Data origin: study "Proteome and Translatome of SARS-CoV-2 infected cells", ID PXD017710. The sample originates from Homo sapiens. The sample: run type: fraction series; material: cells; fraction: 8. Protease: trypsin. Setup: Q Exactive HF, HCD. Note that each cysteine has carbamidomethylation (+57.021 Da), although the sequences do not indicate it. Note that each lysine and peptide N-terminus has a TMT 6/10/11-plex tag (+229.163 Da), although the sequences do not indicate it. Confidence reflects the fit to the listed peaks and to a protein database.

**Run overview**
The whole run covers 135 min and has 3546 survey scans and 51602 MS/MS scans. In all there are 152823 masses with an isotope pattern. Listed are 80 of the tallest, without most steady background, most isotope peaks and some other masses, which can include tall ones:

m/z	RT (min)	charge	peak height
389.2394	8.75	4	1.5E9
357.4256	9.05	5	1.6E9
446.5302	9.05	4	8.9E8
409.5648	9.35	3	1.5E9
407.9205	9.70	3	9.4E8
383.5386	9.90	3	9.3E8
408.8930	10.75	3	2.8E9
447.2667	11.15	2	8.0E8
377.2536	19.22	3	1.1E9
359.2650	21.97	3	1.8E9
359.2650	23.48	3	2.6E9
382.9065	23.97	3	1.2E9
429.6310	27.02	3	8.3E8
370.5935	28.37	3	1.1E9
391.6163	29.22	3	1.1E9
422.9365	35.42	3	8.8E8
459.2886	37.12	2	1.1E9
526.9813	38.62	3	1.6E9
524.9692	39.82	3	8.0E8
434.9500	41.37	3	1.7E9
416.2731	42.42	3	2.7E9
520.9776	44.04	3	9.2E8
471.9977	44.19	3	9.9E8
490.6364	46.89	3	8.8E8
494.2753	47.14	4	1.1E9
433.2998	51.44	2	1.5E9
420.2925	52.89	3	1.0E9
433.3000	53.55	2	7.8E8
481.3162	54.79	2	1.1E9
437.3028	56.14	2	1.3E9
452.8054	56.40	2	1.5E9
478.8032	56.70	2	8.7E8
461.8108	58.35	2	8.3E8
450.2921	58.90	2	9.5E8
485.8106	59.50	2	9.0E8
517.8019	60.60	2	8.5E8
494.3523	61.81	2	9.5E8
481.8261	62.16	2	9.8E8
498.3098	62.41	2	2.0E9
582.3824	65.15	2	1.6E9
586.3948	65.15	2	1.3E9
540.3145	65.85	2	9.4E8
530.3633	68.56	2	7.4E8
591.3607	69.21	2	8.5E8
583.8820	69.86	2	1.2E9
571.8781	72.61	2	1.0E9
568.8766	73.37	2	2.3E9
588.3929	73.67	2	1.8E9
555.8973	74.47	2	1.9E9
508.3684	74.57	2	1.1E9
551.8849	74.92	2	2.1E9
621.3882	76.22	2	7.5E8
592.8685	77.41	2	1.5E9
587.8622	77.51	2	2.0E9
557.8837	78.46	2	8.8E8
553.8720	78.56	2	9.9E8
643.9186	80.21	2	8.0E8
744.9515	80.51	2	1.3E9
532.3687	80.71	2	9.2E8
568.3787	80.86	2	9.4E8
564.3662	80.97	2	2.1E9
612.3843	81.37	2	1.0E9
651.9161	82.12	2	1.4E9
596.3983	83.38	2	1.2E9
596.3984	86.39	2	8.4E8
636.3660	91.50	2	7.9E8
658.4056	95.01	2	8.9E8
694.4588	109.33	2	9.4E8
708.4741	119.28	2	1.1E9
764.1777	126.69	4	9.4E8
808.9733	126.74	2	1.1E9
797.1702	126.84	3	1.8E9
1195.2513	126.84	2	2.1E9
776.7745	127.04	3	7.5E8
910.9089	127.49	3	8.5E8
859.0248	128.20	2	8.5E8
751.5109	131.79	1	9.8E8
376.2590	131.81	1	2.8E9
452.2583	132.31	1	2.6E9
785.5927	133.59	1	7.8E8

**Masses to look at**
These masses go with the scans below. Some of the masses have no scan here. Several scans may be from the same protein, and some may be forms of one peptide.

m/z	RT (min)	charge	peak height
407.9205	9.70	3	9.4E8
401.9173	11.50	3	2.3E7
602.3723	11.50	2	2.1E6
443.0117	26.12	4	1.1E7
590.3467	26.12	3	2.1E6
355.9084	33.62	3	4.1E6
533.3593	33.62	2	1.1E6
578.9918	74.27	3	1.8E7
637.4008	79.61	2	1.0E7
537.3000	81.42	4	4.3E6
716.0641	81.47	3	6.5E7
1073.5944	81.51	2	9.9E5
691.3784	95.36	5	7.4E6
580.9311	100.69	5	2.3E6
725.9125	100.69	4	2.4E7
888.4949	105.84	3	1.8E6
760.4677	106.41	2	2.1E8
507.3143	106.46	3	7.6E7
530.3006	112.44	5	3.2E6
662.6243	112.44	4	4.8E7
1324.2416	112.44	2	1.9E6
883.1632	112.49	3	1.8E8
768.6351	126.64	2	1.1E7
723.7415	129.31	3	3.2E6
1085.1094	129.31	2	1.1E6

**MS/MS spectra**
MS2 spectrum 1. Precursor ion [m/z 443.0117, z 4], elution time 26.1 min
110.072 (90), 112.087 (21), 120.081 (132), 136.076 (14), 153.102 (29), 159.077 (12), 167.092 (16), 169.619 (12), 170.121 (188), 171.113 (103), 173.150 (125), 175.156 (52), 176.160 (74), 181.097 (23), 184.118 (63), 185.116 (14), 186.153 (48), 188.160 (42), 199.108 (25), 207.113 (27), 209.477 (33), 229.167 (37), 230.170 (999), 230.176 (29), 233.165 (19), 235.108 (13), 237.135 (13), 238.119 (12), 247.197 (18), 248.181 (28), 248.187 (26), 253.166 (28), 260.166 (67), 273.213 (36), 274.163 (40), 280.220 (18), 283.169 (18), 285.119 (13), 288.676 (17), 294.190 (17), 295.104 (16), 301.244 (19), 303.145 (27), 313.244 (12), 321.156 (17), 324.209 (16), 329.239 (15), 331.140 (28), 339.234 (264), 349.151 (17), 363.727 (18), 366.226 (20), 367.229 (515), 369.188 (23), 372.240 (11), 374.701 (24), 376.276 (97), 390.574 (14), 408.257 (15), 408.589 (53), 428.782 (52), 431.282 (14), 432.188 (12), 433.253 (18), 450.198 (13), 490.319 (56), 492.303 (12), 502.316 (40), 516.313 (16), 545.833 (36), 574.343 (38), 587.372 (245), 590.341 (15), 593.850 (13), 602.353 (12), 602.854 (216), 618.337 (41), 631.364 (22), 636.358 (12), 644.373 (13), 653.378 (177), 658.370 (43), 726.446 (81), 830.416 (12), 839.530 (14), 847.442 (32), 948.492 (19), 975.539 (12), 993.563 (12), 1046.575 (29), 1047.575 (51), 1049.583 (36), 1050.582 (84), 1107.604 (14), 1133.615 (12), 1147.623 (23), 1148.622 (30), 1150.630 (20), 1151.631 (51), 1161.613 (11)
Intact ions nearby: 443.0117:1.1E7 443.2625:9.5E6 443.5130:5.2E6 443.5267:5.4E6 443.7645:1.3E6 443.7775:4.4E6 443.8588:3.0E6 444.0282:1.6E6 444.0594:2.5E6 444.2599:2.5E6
Ions assigned: 376.276 -> y(1) +K | 490.319 -> y(2) +N | 587.372 -> y(3) +P | 294.190 -> y(3)^2 | 372.240 -> y(4)^2 +R | 428.782 -> y(5)^2 +I | 502.316 -> y(6)^2 +F | 545.833 -> y(7)^2 +S | 574.343 -> y(8)^2 +G | 602.854 -> y(9)^2 +G | 653.378 -> y(10)^2 +T | 367.229 -> b(1) +H | 184.118 -> b(1)^2 | 283.169 -> b(3)^2 +PT | 726.446 -> y(4)-NH3 | 363.727 -> y(4)-NH3^2 | 839.530 -> y(5)-NH3 | 593.850 -> y(9)-H2O^2 | 644.373 -> y(10)-H2O^2 | 274.163 -> b(3)-H2O^2 | 374.701 -> b(6)-H2O^2 | 339.234 -> a(1) | 159.077 -> internal TG | 171.113 -> internal PT-CO | 181.097 -> internal PT-H2O | 199.108 -> internal PT | 207.113 -> internal SF-CO | 235.108 -> internal SF | 349.151 -> internal GGSF | 110.072 -> imm. H | 112.087 -> imm. R-NH3 | 120.081 -> imm. F | 230.170 -> tag ion
Best match: HPTGGSFIRPNK [confident, 99%]

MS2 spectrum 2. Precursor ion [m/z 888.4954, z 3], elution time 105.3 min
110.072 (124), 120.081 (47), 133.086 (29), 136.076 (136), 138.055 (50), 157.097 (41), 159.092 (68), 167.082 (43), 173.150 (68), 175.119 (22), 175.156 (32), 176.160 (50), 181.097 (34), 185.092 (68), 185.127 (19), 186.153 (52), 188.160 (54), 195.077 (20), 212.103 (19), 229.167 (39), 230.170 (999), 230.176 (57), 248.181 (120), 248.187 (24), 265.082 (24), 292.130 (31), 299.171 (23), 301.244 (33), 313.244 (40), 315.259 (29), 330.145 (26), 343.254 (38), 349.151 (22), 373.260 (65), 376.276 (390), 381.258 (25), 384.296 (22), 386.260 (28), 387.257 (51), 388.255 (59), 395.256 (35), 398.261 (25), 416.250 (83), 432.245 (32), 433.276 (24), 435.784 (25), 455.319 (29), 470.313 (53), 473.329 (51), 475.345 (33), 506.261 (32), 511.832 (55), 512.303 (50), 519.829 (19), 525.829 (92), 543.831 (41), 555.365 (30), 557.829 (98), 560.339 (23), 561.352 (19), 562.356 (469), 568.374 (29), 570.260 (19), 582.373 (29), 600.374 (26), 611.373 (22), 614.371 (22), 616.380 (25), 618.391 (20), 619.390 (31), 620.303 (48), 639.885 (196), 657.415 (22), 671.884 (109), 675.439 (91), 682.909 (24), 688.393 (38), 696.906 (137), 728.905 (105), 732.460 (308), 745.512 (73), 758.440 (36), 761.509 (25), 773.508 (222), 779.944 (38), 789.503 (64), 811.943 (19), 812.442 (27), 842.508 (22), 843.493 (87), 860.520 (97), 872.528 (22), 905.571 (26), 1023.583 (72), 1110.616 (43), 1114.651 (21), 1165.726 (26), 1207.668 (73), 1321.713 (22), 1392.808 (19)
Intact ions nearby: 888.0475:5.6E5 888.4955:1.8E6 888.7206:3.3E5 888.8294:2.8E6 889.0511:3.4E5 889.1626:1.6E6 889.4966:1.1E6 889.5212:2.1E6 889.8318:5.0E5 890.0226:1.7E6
Ions assigned: 376.276 -> y(1) +K | 562.356 -> y(2) +W | 675.439 -> y(3) +I | 732.460 -> y(4) +G | 860.520 -> y(5) +Q | 1023.583 -> y(6) +Y | 1110.616 -> y(7) +S | 1207.668 -> y(8) +P | 1321.713 -> y(9) +N | 416.250 -> b(1) +W | 773.508 -> b(2) +K | 387.257 -> b(2)^2 | 435.784 -> b(3)^2 +P | 1114.651 -> b(5) +PM[+15.9949] | 557.829 -> b(5)^2 | 614.371 -> b(6)^2 +I | 671.884 -> b(7)^2 +D | 728.905 -> b(8)^2 +N | 843.493 -> y(5)-NH3 | 1392.808 -> b(8)-CH4SO | 811.943 -> b(10)-H2O^2 | 812.442 -> b(10)-NH3^2 | 388.255 -> a(1) | 745.512 -> a(2) | 157.097 -> internal PS-CO | 167.082 -> internal PS-H2O | 185.092 -> internal PS | 212.103 -> internal NP | 292.130 -> internal YQ | 299.171 -> internal QGI | 349.151 -> internal YQG | 455.319 -> internal KP | 570.260 -> internal PPM[+15.9949]ID | 136.076 -> imm. Y | 159.092 -> imm. W | 230.170 -> tag ion
Best match: WKPPM[+15.9949]IDNPSYQGIWK [confident, 98%]

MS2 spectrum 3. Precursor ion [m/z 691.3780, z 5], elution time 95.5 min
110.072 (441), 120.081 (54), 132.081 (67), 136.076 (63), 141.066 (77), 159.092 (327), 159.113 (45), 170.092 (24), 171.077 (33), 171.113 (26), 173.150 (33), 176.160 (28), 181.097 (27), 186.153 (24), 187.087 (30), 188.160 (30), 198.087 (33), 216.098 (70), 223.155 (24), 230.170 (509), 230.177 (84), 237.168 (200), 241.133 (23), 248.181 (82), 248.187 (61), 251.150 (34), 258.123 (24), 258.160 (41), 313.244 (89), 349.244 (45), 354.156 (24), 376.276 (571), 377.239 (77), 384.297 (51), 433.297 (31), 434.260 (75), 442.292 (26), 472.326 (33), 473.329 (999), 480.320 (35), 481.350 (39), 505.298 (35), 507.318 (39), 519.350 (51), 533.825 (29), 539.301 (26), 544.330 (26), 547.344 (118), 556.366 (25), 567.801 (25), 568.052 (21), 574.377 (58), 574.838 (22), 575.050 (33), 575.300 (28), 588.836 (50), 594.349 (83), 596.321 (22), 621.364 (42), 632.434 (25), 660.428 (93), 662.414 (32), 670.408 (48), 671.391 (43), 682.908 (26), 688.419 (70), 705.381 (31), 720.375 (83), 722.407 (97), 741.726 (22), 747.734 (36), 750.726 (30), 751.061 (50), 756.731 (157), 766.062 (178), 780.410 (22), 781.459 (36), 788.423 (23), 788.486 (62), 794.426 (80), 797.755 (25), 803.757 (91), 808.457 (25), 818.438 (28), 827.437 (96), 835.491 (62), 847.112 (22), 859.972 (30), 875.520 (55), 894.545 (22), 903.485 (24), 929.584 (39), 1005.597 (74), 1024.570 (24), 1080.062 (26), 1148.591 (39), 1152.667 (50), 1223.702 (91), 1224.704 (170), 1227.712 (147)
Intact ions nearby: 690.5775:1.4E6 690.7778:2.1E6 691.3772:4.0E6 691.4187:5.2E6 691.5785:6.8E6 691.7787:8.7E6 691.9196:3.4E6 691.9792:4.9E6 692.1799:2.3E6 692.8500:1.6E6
Ions assigned: -
Best match: no confident match
Seems to contain ions of: FGLIQSMK (2+), giving 376.276 -> y(1) | 434.260 -> b(2) | 507.318 -> y(2) | 547.344 -> b(3) | 594.349 -> y(3) | 660.428 -> b(4) | 722.407 -> y(4) | 788.486 -> b(5) | 835.491 -> y(5) | 875.520 -> b(6) | 1005.597 -> y(7)

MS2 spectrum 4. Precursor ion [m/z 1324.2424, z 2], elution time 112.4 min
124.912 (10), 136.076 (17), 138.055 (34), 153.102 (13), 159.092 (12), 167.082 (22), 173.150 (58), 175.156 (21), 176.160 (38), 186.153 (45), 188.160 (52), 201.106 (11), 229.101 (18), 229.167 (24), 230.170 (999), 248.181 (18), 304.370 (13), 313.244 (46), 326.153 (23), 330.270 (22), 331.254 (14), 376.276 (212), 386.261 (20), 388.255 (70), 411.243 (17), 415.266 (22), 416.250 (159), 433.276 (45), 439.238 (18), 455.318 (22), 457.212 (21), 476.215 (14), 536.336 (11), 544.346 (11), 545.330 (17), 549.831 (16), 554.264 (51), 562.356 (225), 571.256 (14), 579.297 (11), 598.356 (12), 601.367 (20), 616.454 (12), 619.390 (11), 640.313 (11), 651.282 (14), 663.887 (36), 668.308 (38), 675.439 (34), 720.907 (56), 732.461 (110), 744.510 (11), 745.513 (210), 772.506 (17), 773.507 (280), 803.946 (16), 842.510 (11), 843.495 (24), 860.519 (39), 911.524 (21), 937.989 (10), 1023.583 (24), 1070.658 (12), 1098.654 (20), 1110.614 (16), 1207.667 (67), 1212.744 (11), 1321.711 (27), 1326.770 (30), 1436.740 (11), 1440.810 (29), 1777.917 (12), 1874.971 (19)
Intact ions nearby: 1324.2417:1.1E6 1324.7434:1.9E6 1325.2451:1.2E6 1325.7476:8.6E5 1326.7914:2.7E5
Compared with scan 2, this peptide measures about 15.99 Da lighter. Shared peaks include scan 2's y(2), y(3), y(4), y(5), y(6), y(7), y(8) and y(9). Moved by the same mass, divided by the ion's charge: that scan's b(5) to 1098.654, b(8)^2 to 720.907.
Ions assigned: 376.276 -> y(1) +K | 562.356 -> y(2) +W | 675.439 -> y(3) +I | 732.461 -> y(4) +G | 860.519 -> y(5) +Q | 1023.583 -> y(6) +Y | 1110.614 -> y(7) +S | 1207.667 -> y(8) +P | 1321.711 -> y(9) +N | 1436.740 -> y(10) +D | 1777.917 -> y(13) +PMI | 1874.971 -> y(14) +P | 937.989 -> y(14)^2 | 416.250 -> b(1) +W | 773.507 -> b(2) +K | 1098.654 -> b(5) +PPM | 1326.770 -> b(7) +ID | 1440.810 -> b(8) +N | 720.907 -> b(8)^2 | 544.346 -> y(2)-H2O | 545.330 -> y(2)-NH3 | 843.495 -> y(5)-NH3 | 803.946 -> b(10)-H2O^2 | 388.255 -> a(1) | 745.513 -> a(2) | 1070.658 -> a(5) | 201.106 -> internal PM-CO | 229.101 -> internal PM | 326.153 -> internal PPM | 439.238 -> internal PPMI | 455.318 -> internal KP | 457.212 -> internal PMID | 476.215 -> internal PSYQ | 554.264 -> internal PPMID | 571.256 -> internal PMIDN | 668.308 -> internal PPMIDN | 136.076 -> imm. Y | 159.092 -> imm. W | 230.170 -> tag ion
Best match: WKPPMIDNPSYQGIWK [confident, 99%]

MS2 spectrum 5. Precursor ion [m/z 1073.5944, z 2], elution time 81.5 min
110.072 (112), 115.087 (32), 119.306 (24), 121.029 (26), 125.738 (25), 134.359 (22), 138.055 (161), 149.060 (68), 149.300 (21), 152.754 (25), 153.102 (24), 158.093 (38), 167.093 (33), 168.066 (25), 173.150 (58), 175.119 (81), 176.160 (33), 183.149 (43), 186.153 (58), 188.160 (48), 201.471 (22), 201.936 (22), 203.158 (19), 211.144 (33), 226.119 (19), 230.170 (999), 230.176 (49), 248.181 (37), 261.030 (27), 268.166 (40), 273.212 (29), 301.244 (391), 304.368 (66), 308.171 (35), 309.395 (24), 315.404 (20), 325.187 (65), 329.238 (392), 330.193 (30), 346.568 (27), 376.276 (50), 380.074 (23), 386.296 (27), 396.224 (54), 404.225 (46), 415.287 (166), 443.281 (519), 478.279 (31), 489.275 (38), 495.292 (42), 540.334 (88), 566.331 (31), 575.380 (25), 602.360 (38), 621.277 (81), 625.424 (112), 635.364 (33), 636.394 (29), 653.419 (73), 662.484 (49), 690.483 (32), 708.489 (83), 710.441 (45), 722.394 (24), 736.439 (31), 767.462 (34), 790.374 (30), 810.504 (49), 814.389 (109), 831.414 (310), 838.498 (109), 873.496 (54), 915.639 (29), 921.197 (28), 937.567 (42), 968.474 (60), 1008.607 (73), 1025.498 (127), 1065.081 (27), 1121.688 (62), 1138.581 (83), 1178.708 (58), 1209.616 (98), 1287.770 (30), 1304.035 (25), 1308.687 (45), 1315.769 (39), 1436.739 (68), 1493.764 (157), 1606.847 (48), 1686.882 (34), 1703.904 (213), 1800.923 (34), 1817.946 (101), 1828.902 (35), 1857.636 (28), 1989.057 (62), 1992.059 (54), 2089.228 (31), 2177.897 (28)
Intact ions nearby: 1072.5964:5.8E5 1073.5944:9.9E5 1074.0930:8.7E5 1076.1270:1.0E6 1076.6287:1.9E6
Ions assigned: 175.119 -> y(1) +R | 404.225 -> y(4) +TGA | 621.277 -> y(6) +GC | 831.414 -> y(8) +PL | 968.474 -> y(9) +H | 1025.498 -> y(10) +G | 1138.581 -> y(11) +L | 1209.616 -> y(12) +A | 1308.687 -> y(13) +V | 1436.739 -> y(15) +GA | 1493.764 -> y(16) +G | 1606.847 -> y(17) +L | 1703.904 -> y(18) +P | 1817.946 -> y(19) +N | 329.238 -> b(1) +V | 443.281 -> b(2) +N | 540.334 -> b(3) +P | 653.419 -> b(4) +L | 710.441 -> b(5) +G | 767.462 -> b(6) +G | 838.498 -> b(7) +A | 937.567 -> b(8) +V | 1008.607 -> b(9) +A | 1121.688 -> b(10) +L | 1178.708 -> b(11) +G | 1315.769 -> b(12) +H | 158.093 -> y(1)-NH3 | 814.389 -> y(8)-NH3 | 1686.882 -> y(18)-NH3 | 1800.923 -> y(19)-NH3 | 636.394 -> b(4)-NH3 | 301.244 -> a(1) | 415.287 -> a(2) | 625.424 -> a(4) | 810.504 -> a(7) | 1287.770 -> a(12) | 1065.081 -> p-NH3^2 | 183.149 -> internal PL-CO | 211.144 -> internal PL | 268.166 -> internal PLG | 308.171 -> internal LGH | 325.187 -> internal NPL | 396.224 -> internal PLGGA | 495.292 -> internal PLGGAV | 110.072 -> imm. H | 230.170 -> tag ion
Best match: VNPLGGAVALGHPLGCTGAR [confident, 99%]

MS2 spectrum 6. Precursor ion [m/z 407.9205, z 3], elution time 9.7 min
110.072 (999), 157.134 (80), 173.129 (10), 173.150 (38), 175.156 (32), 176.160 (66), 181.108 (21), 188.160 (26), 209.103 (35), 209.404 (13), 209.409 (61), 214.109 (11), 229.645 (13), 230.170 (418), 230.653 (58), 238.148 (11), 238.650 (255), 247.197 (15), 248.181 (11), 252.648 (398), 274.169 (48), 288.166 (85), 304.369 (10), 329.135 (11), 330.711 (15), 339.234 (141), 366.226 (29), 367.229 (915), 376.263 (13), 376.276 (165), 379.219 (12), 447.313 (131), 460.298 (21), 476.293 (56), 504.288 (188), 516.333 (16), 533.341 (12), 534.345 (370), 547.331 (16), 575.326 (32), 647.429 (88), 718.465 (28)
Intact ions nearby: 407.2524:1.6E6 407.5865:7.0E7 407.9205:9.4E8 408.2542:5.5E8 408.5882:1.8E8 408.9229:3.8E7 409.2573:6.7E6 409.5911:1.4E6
Ions assigned: 376.276 -> y(1) +K | 447.313 -> y(2) +A | 534.345 -> y(3) +S | 647.429 -> y(4) +I | 718.465 -> y(5) +A | 367.229 -> b(1) +H | 504.288 -> b(2) +H | 252.648 -> b(2)^2 | 575.326 -> b(3) +A | 288.166 -> b(3)^2 | 516.333 -> y(3)-H2O | 379.219 -> b(5)-H2O^2 | 339.234 -> a(1) | 476.293 -> a(2) | 547.331 -> a(3) | 181.108 -> internal HA-CO | 209.103 -> internal HA | 110.072 -> imm. H | 230.170 -> tag ion
Best match: HHAISAK [confident, 99%]

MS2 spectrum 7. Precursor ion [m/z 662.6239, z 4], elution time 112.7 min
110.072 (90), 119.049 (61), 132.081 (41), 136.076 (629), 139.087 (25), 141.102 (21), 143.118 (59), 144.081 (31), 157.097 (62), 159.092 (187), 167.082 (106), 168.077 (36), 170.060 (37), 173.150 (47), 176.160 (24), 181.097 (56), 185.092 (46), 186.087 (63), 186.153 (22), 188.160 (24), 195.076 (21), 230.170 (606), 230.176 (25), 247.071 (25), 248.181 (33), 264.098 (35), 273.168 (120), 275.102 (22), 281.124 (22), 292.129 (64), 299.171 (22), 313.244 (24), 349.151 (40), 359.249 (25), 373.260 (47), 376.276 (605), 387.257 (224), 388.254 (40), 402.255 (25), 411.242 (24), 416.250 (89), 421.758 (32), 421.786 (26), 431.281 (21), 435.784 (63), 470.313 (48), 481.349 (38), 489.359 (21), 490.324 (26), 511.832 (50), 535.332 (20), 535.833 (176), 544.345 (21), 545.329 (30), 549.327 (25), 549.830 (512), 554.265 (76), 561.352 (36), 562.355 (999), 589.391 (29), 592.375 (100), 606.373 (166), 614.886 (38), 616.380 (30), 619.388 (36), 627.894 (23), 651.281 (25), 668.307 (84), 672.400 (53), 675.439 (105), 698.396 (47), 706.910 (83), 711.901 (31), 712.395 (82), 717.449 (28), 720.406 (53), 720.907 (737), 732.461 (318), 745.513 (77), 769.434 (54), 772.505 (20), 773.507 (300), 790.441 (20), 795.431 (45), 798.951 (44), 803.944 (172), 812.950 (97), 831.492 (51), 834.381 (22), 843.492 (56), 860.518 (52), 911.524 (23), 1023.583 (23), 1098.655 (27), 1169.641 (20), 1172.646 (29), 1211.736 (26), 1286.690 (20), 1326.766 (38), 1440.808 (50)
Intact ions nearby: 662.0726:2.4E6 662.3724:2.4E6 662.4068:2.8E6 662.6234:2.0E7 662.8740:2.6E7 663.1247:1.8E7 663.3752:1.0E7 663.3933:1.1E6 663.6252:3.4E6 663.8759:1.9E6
Same neutral mass as scan 4, at another charge and at about the same time. Recurring here: scan 4's b(8), b(8)^2, y(1), y(2), y(3), y(4), y(5) and y(6).
Ions assigned: 376.276 -> y(1) +K | 562.355 -> y(2) +W | 675.439 -> y(3) +I | 732.461 -> y(4) +G | 860.518 -> y(5) +Q | 1023.583 -> y(6) +Y | 416.250 -> b(1) +W | 773.507 -> b(2) +K | 387.257 -> b(2)^2 | 435.784 -> b(3)^2 +P | 1098.655 -> b(5) +PM | 549.830 -> b(5)^2 | 1211.736 -> b(6) +I | 606.373 -> b(6)^2 | 1326.766 -> b(7) +D | 1440.808 -> b(8) +N | 720.907 -> b(8)^2 | 769.434 -> b(9)^2 +P | 812.950 -> b(10)^2 +S | 359.249 -> y(1)-NH3 | 544.345 -> y(2)-H2O | 545.329 -> y(2)-NH3 | 273.168 -> y(2)-NH3^2 | 843.492 -> y(5)-NH3 | 711.901 -> b(8)-H2O^2 | 712.395 -> b(8)-NH3^2 | 803.944 -> b(10)-H2O^2 | 388.254 -> a(1) | 745.513 -> a(2) | 157.097 -> internal PS-CO | 167.082 -> internal PS-H2O | 185.092 -> internal PS | 186.087 -> internal QG | 292.129 -> internal YQ | 299.171 -> internal QGI | 349.151 -> internal YQG | 554.265 -> internal PPMID | 668.307 -> internal PPMIDN | 136.076 -> imm. Y | 159.092 -> imm. W | 230.170 -> tag ion
Best match: WKPPMIDNPSYQGIWK [confident, 99%]

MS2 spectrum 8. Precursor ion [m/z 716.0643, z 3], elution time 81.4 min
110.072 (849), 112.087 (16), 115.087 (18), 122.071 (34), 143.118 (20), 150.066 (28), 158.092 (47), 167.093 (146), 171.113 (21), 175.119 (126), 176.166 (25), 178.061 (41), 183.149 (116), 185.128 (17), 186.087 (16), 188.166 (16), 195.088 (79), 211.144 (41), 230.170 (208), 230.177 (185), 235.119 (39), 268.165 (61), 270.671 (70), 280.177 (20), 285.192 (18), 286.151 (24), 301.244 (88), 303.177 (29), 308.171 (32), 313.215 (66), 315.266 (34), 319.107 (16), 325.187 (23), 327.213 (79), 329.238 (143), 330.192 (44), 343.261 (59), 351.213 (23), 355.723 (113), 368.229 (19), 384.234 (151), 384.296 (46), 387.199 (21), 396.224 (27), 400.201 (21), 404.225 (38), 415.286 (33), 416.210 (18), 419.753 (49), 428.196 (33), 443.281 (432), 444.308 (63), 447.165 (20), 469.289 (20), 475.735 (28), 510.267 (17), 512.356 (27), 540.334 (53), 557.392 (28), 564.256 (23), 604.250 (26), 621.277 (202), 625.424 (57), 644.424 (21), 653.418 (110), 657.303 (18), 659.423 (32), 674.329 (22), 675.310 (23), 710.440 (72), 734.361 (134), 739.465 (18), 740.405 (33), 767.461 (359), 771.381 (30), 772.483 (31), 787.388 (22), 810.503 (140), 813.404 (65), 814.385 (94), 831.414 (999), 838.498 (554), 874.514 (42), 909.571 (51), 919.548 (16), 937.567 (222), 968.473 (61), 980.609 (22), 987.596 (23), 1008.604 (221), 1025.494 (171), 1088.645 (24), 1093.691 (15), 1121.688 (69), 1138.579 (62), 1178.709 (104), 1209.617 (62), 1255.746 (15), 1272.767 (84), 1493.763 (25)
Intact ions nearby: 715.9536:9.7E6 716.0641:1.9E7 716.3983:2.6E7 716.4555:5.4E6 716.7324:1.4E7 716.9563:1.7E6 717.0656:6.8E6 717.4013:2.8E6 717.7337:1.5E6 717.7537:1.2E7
The same neutral mass as scan 5, in a different charge state and at about the same time. Shared peaks include that scan's y(4), y(6), y(8), y(9), y(10), y(11), y(12) and y(16).
Ions assigned: 175.119 -> y(1) +R | 303.177 -> y(3) +GA | 404.225 -> y(4) +T | 564.256 -> y(5) +C | 621.277 -> y(6) +G | 734.361 -> y(7) +L | 831.414 -> y(8) +P | 416.210 -> y(8)^2 | 968.473 -> y(9) +H | 1025.494 -> y(10) +G | 1138.579 -> y(11) +L | 1209.617 -> y(12) +A | 1493.763 -> y(16) | 329.238 -> b(1) +V | 443.281 -> b(2) +N | 540.334 -> b(3) +P | 653.418 -> b(4) +L | 710.440 -> b(5) +G | 767.461 -> b(6) +G | 838.498 -> b(7) +A | 937.567 -> b(8) +V | 1008.604 -> b(9) +A | 1121.688 -> b(10) +L | 1178.709 -> b(11) +G | 158.092 -> y(1)-NH3 | 286.151 -> y(3)-NH3 | 387.199 -> y(4)-NH3 | 604.250 -> y(6)-NH3 | 813.404 -> y(8)-H2O | 814.385 -> y(8)-NH3 | 475.735 -> y(9)-H2O^2 | 919.548 -> b(8)-H2O | 301.244 -> a(1) | 415.286 -> a(2) | 625.424 -> a(4) | 739.465 -> a(6) | 810.503 -> a(7) | 909.571 -> a(8) | 980.609 -> a(9) | 1093.691 -> a(10) | 143.118 -> internal LG-CO | 167.093 -> internal GH-CO | 171.113 -> internal LG | 183.149 -> internal PL-CO | 185.128 -> internal AL | 186.087 -> internal GGA | 195.088 -> internal GH | 211.144 -> internal PL | 235.119 -> internal HP | 268.165 -> internal PLG | 308.171 -> internal LGH | 319.107 -> internal GCT | 325.187 -> internal NPL | 396.224 -> internal PLGGA | 428.196 -> internal PLGC | 110.072 -> imm. H | 112.087 -> imm. R-NH3 | 230.170 -> tag ion
Best match: VNPLGGAVALGHPLGCTGAR [confident, 99%]

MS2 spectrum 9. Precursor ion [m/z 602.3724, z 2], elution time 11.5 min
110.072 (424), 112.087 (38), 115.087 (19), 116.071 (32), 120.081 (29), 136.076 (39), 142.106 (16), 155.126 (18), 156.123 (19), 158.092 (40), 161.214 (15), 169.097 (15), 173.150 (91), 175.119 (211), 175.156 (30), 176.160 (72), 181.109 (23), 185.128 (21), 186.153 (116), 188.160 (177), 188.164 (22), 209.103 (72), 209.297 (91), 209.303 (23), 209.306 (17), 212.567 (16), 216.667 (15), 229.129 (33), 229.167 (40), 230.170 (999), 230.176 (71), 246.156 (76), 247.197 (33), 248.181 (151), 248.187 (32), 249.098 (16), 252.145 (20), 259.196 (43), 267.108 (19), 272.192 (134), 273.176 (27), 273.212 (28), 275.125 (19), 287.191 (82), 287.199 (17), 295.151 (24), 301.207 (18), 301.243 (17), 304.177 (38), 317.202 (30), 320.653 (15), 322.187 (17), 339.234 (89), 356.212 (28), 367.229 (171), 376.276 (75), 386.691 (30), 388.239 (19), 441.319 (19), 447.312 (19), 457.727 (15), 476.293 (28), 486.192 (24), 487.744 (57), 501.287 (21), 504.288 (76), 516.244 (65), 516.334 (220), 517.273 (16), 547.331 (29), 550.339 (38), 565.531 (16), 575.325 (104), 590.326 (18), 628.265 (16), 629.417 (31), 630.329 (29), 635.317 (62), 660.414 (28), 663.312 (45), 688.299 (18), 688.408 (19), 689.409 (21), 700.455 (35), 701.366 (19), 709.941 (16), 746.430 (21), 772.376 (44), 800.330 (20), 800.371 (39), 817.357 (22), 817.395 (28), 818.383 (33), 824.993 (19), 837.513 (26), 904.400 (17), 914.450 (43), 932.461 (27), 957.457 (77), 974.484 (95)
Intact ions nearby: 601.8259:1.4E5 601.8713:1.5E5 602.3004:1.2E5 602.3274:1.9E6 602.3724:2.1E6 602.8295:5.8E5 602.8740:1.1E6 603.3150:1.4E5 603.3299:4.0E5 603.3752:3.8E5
Compared with scan 6, the neutral mass is about 18.01 Da lighter. Recurring here: that scan's b(1), b(2), b(3), y(1) and y(2). Moved by the same mass: that scan's y(3) to 516.334, y(4) to 629.417, y(5) to 700.455.
Ions assigned: 376.276 -> y(1) +K | 447.312 -> y(2) +A | 516.334 -> y(3) +S[-18.0106] | 629.417 -> y(4) +I | 700.455 -> y(5) +A | 837.513 -> y(6) +H | 367.229 -> b(1) +H | 504.288 -> b(2) +H | 575.325 -> b(3) +A | 688.408 -> b(4) +I | 339.234 -> a(1) | 476.293 -> a(2) | 547.331 -> a(3) | 660.414 -> a(4) | 322.187 -> internal HAI | 110.072 -> imm. H | 230.170 -> tag ion
Best match: HHAIS[-18.0106]AK [probable, 90%]

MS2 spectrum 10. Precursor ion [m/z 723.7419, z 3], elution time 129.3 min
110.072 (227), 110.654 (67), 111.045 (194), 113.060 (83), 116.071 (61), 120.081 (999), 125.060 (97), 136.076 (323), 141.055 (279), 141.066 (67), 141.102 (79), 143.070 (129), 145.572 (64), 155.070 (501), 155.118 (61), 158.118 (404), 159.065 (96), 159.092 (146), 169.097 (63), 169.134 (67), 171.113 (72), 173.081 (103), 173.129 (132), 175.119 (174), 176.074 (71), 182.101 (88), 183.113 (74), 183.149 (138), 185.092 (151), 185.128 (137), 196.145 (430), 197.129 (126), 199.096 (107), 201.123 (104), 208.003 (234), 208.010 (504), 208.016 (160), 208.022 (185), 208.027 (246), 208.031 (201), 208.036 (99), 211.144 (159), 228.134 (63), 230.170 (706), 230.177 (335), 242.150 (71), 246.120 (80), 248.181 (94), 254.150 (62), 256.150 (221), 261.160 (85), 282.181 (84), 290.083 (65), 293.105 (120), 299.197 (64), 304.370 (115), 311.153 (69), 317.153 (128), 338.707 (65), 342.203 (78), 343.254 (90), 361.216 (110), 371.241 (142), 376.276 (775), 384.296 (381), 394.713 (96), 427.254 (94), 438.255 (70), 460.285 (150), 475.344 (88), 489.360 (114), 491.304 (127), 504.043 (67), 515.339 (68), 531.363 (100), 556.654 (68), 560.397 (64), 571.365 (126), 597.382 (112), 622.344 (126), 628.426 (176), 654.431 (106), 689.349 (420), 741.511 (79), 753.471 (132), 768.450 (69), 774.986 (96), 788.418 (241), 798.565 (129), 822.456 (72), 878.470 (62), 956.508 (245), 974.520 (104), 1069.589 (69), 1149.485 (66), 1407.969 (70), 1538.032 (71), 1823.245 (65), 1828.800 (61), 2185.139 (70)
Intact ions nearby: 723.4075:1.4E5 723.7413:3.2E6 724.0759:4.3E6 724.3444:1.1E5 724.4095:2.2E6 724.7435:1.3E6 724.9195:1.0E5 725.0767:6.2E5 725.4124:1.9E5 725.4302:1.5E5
Ions assigned: 376.276 -> y(1) +K | 491.304 -> y(2) +D | 622.344 -> y(3) +M | 822.456 -> y(5) +TV | 689.349 -> b(4) | 788.418 -> b(5) +V | 974.520 -> b(7) +VS | 956.508 -> b(7)-H2O | 1069.589 -> b(8)-H2O | 120.081 -> imm. F | 230.170 -> tag ion
Best match: CIADVVSLFITVMDK [confident, 98%]

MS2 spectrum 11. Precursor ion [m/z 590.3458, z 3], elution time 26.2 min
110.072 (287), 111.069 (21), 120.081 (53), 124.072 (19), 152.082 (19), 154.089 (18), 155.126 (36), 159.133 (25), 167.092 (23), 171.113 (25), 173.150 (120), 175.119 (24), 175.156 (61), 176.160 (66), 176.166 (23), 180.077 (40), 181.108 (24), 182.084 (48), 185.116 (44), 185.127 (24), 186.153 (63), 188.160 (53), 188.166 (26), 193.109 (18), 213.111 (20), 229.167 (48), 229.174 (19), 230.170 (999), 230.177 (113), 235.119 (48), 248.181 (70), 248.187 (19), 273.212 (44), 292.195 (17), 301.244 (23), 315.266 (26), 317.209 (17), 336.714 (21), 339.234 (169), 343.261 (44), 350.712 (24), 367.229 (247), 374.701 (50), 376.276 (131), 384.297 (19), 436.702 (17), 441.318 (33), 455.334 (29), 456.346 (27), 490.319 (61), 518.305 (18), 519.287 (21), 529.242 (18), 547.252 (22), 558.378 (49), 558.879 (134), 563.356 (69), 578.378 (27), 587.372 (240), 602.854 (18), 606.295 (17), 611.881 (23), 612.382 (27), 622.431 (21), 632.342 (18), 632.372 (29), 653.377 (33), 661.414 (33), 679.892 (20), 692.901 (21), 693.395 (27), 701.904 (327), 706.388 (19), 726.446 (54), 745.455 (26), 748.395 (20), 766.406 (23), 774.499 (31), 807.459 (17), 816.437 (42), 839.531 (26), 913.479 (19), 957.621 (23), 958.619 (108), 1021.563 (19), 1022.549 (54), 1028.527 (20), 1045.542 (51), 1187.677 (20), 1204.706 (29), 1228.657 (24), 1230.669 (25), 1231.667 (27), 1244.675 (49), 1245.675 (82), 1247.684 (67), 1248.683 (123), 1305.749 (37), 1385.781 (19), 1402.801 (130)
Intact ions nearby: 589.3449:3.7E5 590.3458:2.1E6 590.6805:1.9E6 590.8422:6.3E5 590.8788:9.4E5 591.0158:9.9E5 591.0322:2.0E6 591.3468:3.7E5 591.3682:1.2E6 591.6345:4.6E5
Same neutral mass as scan 1, in a different charge state and at about the same time. The peaks in common include that scan's b(1), y(1), y(2), y(3), y(9)^2 and y(10)^2.
Ions assigned: 376.276 -> y(1) +K | 490.319 -> y(2) +N | 587.372 -> y(3) +P | 1204.706 -> y(9) | 602.854 -> y(9)^2 | 1305.749 -> y(10) +T | 653.377 -> y(10)^2 | 1402.801 -> y(11) +P | 701.904 -> y(11)^2 | 367.229 -> b(1) +H | 766.406 -> b(6) | 913.479 -> b(7) +F | 726.446 -> y(4)-NH3 | 839.531 -> y(5)-NH3 | 1187.677 -> y(9)-NH3 | 1385.781 -> y(11)-NH3 | 692.901 -> y(11)-H2O^2 | 693.395 -> y(11)-NH3^2 | 748.395 -> b(6)-H2O | 374.701 -> b(6)-H2O^2 | 339.234 -> a(1) | 547.252 -> internal PTGGSF | 110.072 -> imm. H | 120.081 -> imm. F | 230.170 -> tag ion
Best match: HPTGGSFIRPNK [confident, 99%]

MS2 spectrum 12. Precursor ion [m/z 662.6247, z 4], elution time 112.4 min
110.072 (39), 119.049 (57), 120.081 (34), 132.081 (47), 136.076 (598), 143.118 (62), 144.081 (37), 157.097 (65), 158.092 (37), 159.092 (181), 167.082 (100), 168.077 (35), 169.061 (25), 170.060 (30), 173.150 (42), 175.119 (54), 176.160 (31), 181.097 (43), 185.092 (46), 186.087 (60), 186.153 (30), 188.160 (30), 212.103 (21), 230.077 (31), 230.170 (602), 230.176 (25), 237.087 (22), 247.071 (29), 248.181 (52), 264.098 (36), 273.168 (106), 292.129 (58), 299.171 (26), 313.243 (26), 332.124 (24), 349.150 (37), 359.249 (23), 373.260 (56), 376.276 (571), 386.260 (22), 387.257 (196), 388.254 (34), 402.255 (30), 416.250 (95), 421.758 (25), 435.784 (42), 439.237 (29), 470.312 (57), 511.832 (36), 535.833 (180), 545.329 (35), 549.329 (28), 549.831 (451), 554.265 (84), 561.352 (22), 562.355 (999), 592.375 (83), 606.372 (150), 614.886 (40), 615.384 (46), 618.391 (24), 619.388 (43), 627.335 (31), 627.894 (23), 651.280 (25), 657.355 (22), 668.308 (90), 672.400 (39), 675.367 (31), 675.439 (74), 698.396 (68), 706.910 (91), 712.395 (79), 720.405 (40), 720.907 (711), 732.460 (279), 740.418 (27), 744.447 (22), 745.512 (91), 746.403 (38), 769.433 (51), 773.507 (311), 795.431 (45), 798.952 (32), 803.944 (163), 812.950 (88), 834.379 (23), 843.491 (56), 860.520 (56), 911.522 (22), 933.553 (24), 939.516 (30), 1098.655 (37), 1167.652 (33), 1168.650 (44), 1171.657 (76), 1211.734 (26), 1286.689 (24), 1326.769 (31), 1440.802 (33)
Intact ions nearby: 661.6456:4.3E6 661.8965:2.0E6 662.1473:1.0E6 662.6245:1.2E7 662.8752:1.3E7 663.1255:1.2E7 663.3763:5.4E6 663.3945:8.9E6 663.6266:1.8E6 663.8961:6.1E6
The same neutral mass as scan 4, in a different charge state and at about the same time. The peaks in common include that scan's b(7), b(8), b(8)^2, y(1), y(2), y(3), y(4) and y(5).
Ions assigned: 376.276 -> y(1) +K | 562.355 -> y(2) +W | 675.439 -> y(3) +I | 732.460 -> y(4) +G | 860.520 -> y(5) +Q | 416.250 -> b(1) +W | 773.507 -> b(2) +K | 387.257 -> b(2)^2 | 435.784 -> b(3)^2 +P | 1098.655 -> b(5) +PM | 549.831 -> b(5)^2 | 1211.734 -> b(6) +I | 606.372 -> b(6)^2 | 1326.769 -> b(7) +D | 1440.802 -> b(8) +N | 720.907 -> b(8)^2 | 769.433 -> b(9)^2 +P | 812.950 -> b(10)^2 +S | 359.249 -> y(1)-NH3 | 545.329 -> y(2)-NH3 | 273.168 -> y(2)-NH3^2 | 843.491 -> y(5)-NH3 | 712.395 -> b(8)-NH3^2 | 803.944 -> b(10)-H2O^2 | 388.254 -> a(1) | 745.512 -> a(2) | 157.097 -> internal PS-CO | 158.092 -> internal QG-CO | 167.082 -> internal PS-H2O | 185.092 -> internal PS | 186.087 -> internal QG | 212.103 -> internal NP | 230.077 -> internal DN | 292.129 -> internal YQ | 299.171 -> internal QGI | 349.150 -> internal YQG | 439.237 -> internal PPMI | 554.265 -> internal PPMID | 668.308 -> internal PPMIDN | 136.076 -> imm. Y | 159.092 -> imm. W | 230.170 -> tag ion
Best match: WKPPMIDNPSYQGIWK [confident, 99%]

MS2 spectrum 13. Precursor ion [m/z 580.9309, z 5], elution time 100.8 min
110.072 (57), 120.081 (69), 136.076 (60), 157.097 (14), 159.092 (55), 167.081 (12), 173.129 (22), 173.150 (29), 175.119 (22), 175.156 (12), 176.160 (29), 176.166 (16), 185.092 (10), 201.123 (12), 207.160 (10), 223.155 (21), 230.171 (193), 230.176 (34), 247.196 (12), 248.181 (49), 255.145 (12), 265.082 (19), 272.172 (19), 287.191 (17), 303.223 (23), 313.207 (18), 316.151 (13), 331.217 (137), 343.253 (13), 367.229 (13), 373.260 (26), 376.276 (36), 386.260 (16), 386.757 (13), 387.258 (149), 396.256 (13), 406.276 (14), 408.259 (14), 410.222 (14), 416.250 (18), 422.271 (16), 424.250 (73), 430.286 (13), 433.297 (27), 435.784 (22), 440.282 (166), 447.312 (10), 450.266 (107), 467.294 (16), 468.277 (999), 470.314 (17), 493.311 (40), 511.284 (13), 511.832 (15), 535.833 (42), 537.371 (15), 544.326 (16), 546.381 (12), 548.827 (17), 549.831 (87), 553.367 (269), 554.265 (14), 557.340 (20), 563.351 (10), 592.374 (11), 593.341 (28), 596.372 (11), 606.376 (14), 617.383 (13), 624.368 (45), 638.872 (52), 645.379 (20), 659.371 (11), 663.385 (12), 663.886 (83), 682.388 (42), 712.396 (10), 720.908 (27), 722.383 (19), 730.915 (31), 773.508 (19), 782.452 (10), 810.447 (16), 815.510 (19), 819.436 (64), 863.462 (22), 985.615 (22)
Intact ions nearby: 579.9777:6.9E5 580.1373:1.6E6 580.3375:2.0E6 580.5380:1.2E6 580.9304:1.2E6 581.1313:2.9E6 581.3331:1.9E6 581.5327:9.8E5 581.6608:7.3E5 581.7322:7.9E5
Compared with scan 4, this peptide measures about 253.15 Da heavier. Recurring here: scan 4's b(1), b(2) and b(8)^2. Shifted by that mass: that scan's y(2) to 815.510 (y(4) here), y(4) to 985.615 (y(6) here).
Ions assigned: 175.119 -> y(1) +R | 272.172 -> y(2) +P | 815.510 -> y(4) +WK | 408.259 -> y(4)^2 | 985.615 -> y(6) +GI | 493.311 -> y(6)^2 | 557.340 -> y(7)^2 +Q | 638.872 -> y(8)^2 +Y | 682.388 -> y(9)^2 +S | 730.915 -> y(10)^2 +P | 416.250 -> b(1) +W | 773.508 -> b(2) +K | 387.258 -> b(2)^2 | 435.784 -> b(3)^2 +P | 549.831 -> b(5)^2 +PM | 606.376 -> b(6)^2 +I | 663.886 -> b(7)^2 +D | 720.908 -> b(8)^2 +N | 255.145 -> y(2)-NH3 | 548.827 -> y(7)-NH3^2 | 712.396 -> b(8)-NH3^2 | 554.265 -> internal PPMID | 136.076 -> imm. Y | 159.092 -> imm. W | 230.171 -> tag ion
Best match: WKPPMIDNPSYQGIWKPR [confident, 99%]

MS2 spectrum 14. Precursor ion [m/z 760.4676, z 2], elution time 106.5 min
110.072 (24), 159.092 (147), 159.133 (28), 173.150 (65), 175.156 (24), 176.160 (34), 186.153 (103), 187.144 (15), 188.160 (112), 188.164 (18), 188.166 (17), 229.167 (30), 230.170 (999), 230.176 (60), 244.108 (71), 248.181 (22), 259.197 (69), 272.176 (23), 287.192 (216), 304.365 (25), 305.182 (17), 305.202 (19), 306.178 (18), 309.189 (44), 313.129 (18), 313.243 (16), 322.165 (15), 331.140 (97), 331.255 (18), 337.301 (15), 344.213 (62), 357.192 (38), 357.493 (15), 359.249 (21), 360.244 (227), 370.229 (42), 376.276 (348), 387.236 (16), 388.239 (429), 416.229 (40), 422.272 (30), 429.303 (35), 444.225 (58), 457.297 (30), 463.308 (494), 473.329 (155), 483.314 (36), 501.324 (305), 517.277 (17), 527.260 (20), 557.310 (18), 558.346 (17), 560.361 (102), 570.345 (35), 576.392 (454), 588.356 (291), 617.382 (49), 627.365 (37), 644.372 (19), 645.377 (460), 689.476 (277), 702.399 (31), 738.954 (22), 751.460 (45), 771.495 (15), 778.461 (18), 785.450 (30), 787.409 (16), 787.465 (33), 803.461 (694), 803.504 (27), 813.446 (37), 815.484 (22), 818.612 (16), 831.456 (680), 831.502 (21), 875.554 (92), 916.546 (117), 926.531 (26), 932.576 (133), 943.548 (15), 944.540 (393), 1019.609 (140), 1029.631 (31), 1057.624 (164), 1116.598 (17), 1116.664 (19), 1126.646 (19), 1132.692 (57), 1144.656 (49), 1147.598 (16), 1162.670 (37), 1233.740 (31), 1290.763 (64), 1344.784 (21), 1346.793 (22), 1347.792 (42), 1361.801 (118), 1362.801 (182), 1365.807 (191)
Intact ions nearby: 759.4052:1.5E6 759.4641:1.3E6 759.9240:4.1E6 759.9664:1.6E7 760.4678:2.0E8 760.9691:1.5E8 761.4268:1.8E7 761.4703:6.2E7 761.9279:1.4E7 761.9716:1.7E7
Ions assigned: 376.276 -> y(1) +K | 463.308 -> y(2) +S | 576.392 -> y(3) +L | 689.476 -> y(4) +I | 875.554 -> y(5) +W | 932.576 -> y(6) +G | 1019.609 -> y(7) +S | 1132.692 -> y(8) +L | 1233.740 -> y(9) +T | 287.192 -> b(1) +G | 388.239 -> b(2) +T | 501.324 -> b(3) +L | 588.356 -> b(4) +S | 645.377 -> b(5) +G | 831.456 -> b(6) +W | 944.540 -> b(7) +I | 1057.624 -> b(8) +L | 1144.656 -> b(9) +S | 359.249 -> y(1)-NH3 | 370.229 -> b(2)-H2O | 483.314 -> b(3)-H2O | 570.345 -> b(4)-H2O | 627.365 -> b(5)-H2O | 813.446 -> b(6)-H2O | 926.531 -> b(7)-H2O | 1126.646 -> b(9)-H2O | 259.197 -> a(1) | 360.244 -> a(2) | 473.329 -> a(3) | 560.361 -> a(4) | 617.382 -> a(5) | 803.461 -> a(6) | 916.546 -> a(7) | 1029.631 -> a(8) | 1116.664 -> a(9) | 751.460 -> p-H2O^2 | 244.108 -> internal GW | 313.129 -> internal SGW-H2O | 331.140 -> internal SGW | 357.192 -> internal GWI | 444.225 -> internal LSGW | 159.092 -> imm. W | 230.170 -> tag ion
Best match: GTLSGWILSK [confident, 99%]

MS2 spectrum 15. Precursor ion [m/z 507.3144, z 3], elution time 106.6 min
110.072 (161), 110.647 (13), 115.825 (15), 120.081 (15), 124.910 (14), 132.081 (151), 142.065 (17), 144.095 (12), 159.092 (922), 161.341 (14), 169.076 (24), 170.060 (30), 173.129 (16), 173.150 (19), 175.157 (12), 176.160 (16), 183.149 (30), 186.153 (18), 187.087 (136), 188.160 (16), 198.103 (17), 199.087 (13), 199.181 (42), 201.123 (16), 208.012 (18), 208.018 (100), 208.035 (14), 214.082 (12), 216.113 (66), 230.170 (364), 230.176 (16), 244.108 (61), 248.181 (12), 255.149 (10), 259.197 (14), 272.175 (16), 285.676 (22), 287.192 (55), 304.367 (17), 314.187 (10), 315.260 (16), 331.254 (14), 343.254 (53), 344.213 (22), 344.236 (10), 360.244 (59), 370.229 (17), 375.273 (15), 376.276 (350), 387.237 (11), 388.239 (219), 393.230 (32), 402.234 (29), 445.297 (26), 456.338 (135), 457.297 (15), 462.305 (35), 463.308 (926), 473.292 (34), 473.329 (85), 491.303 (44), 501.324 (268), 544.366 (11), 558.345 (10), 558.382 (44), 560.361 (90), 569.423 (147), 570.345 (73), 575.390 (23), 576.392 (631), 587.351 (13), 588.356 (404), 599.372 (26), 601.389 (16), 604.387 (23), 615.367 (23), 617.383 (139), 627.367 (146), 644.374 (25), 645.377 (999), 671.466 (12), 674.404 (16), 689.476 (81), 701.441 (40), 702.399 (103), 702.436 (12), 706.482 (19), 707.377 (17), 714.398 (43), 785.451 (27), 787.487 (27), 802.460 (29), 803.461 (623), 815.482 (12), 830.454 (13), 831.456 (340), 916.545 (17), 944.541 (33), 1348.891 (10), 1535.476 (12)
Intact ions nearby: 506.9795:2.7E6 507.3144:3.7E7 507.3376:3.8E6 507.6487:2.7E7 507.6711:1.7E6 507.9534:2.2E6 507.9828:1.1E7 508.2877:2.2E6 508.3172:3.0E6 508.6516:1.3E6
Same neutral mass as scan 14, at another charge and at about the same time. Shared peaks include scan 14's b(4), b(5), b(6), b(7), y(1), y(2), y(3) and y(4).
Ions assigned: 376.276 -> y(1) +K | 463.308 -> y(2) +S | 576.392 -> y(3) +L | 689.476 -> y(4) +I | 287.192 -> b(1) +G | 388.239 -> b(2) +T | 501.324 -> b(3) +L | 588.356 -> b(4) +S | 645.377 -> b(5) +G | 831.456 -> b(6) +W | 944.541 -> b(7) +I | 445.297 -> y(2)-H2O | 558.382 -> y(3)-H2O | 671.466 -> y(4)-H2O | 370.229 -> b(2)-H2O | 570.345 -> b(4)-H2O | 627.367 -> b(5)-H2O | 259.197 -> a(1) | 360.244 -> a(2) | 473.329 -> a(3) | 560.361 -> a(4) | 617.383 -> a(5) | 803.461 -> a(6) | 916.545 -> a(7) | 173.129 -> internal LS-CO | 201.123 -> internal LS | 216.113 -> internal GW-CO | 244.108 -> internal GW | 159.092 -> imm. W | 230.170 -> tag ion
Best match: GTLSGWILSK [confident, 99%]

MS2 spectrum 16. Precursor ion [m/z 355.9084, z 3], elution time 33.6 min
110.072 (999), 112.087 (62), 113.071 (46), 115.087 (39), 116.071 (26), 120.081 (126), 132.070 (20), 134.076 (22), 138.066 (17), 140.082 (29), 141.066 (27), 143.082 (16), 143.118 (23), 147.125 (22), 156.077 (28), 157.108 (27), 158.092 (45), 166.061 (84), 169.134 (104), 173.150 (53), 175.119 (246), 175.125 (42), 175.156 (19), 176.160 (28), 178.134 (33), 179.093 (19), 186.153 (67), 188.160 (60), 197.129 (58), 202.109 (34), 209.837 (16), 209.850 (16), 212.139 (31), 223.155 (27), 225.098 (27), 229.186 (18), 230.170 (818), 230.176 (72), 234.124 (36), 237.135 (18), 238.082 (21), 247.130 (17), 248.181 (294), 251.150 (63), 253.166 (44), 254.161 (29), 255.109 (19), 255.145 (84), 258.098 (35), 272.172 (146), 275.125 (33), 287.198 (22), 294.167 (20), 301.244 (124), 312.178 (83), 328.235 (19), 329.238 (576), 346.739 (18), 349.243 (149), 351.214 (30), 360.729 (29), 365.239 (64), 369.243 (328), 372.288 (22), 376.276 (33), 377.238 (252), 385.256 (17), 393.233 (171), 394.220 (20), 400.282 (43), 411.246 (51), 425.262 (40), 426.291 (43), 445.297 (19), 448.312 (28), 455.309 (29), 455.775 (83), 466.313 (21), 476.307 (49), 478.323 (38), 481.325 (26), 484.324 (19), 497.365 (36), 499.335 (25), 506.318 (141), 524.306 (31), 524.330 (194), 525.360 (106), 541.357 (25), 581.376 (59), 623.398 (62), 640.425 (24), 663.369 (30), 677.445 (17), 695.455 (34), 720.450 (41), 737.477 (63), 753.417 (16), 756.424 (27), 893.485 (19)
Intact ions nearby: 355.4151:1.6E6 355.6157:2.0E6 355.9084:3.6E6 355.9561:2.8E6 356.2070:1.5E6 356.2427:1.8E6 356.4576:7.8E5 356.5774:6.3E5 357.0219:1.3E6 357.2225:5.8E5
Ions assigned: 175.119 -> y(1) +R | 272.172 -> y(2) +P | 541.357 -> y(4) +IR | 640.425 -> y(5) +V | 737.477 -> y(6) +P | 369.243 -> y(6)^2 | 329.238 -> b(1) +V | 426.291 -> b(2) +P | 525.360 -> b(3) +V | 157.108 -> y(1)-H2O | 158.092 -> y(1)-NH3 | 254.161 -> y(2)-H2O | 255.145 -> y(2)-NH3 | 411.246 -> y(3)-NH3 | 524.330 -> y(4)-NH3 | 623.398 -> y(5)-NH3 | 720.450 -> y(6)-NH3 | 360.729 -> y(6)-NH3^2 | 301.244 -> a(1) | 497.365 -> a(3) | 466.313 -> internal PVIR | 112.087 -> imm. R-NH3 | 230.170 -> tag ion
Best match: VPVIRPR [confident, 99%]

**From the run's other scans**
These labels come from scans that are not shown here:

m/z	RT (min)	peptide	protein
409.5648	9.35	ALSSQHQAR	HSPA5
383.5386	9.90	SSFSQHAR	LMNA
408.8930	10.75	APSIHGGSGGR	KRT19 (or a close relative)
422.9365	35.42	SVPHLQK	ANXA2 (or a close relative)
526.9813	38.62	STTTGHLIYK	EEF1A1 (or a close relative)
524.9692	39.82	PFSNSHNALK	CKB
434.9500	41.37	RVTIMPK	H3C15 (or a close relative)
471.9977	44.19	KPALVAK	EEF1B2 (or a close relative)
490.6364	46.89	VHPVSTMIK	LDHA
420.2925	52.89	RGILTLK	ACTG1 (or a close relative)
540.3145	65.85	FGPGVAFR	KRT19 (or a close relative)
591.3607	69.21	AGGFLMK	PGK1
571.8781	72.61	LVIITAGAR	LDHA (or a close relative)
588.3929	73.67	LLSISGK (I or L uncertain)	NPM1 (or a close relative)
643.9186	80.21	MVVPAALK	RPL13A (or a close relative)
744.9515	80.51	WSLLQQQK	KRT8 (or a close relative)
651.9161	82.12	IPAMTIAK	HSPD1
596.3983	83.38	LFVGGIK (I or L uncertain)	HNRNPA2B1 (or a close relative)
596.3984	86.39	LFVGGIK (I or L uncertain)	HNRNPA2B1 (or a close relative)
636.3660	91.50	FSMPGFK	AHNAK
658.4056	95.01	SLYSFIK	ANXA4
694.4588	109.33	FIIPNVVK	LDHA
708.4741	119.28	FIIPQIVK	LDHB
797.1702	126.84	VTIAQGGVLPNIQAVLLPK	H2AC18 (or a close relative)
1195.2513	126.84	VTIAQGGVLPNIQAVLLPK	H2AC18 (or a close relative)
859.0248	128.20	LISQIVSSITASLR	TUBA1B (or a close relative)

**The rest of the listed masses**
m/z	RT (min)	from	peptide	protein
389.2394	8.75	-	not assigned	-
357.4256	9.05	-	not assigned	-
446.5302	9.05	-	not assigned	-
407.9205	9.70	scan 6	HHAISAK	CANX
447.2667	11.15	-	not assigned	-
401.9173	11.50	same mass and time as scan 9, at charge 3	HHAIS[-18.0106]AK	CANX
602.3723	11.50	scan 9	HHAIS[-18.0106]AK	CANX
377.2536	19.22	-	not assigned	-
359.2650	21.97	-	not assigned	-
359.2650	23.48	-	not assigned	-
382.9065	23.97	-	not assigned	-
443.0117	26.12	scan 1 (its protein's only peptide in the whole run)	HPTGGSFIRPNK	TBCE (rests on one peptide)
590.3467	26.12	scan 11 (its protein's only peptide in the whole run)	HPTGGSFIRPNK	TBCE (rests on one peptide)
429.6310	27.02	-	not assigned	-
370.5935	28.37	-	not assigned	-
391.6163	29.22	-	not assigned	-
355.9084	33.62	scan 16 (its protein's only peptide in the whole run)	VPVIRPR	PDE3B (rests on one peptide)
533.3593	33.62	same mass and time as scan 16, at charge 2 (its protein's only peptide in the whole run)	VPVIRPR	PDE3B (rests on one peptide)
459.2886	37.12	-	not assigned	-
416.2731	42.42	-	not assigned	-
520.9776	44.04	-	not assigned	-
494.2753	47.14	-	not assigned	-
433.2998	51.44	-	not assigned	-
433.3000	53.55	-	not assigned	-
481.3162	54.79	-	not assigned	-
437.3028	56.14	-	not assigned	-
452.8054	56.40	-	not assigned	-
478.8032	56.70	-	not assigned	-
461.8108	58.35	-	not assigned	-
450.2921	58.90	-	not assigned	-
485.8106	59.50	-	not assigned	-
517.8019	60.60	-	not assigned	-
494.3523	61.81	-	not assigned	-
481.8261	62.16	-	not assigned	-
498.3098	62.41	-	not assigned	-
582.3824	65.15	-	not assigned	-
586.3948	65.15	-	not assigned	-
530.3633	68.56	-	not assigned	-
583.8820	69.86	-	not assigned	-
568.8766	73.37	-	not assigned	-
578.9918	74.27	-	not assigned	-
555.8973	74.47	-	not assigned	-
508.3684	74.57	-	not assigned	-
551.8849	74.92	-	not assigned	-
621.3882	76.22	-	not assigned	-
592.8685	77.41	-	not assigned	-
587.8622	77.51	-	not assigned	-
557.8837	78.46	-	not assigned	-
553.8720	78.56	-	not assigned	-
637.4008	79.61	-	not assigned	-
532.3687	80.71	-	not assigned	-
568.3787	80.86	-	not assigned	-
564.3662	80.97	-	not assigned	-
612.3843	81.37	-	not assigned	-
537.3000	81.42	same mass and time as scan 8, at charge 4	VNPLGGAVALGHPLGCTGAR	ACAA1
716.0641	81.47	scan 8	VNPLGGAVALGHPLGCTGAR	ACAA1
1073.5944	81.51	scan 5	VNPLGGAVALGHPLGCTGAR	ACAA1
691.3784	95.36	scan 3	not assigned	-
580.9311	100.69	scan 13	WKPPMIDNPSYQGIWKPR	CANX
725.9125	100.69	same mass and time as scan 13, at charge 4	WKPPMIDNPSYQGIWKPR	CANX
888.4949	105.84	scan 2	WKPPM[+15.9949]IDNPSYQGIWK	CANX
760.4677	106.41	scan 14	GTLSGWILSK	CANX
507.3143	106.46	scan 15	GTLSGWILSK	CANX
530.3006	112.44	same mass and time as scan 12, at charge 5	WKPPMIDNPSYQGIWK	CANX
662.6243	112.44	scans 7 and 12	WKPPMIDNPSYQGIWK	CANX
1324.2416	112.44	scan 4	WKPPMIDNPSYQGIWK	CANX
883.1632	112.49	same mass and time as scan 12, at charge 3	WKPPMIDNPSYQGIWK	CANX
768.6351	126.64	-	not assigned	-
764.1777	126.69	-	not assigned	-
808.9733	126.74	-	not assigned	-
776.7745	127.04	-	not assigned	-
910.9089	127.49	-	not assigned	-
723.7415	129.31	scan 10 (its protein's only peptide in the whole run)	CIADVVSLFITVMDK	VPS28 (rests on one peptide)
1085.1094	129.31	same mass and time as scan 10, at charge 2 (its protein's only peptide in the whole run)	CIADVVSLFITVMDK	VPS28 (rests on one peptide)
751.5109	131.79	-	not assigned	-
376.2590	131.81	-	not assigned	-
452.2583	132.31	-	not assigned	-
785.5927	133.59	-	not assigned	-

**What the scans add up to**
- Scans 2, 4, 6, 7, 9, 12, 13, 14 and 15: 4 peptides of Calnexin (CANX, P27824). These scans cover residues 78-87, 128-134 and 383-400 of its 592 residues.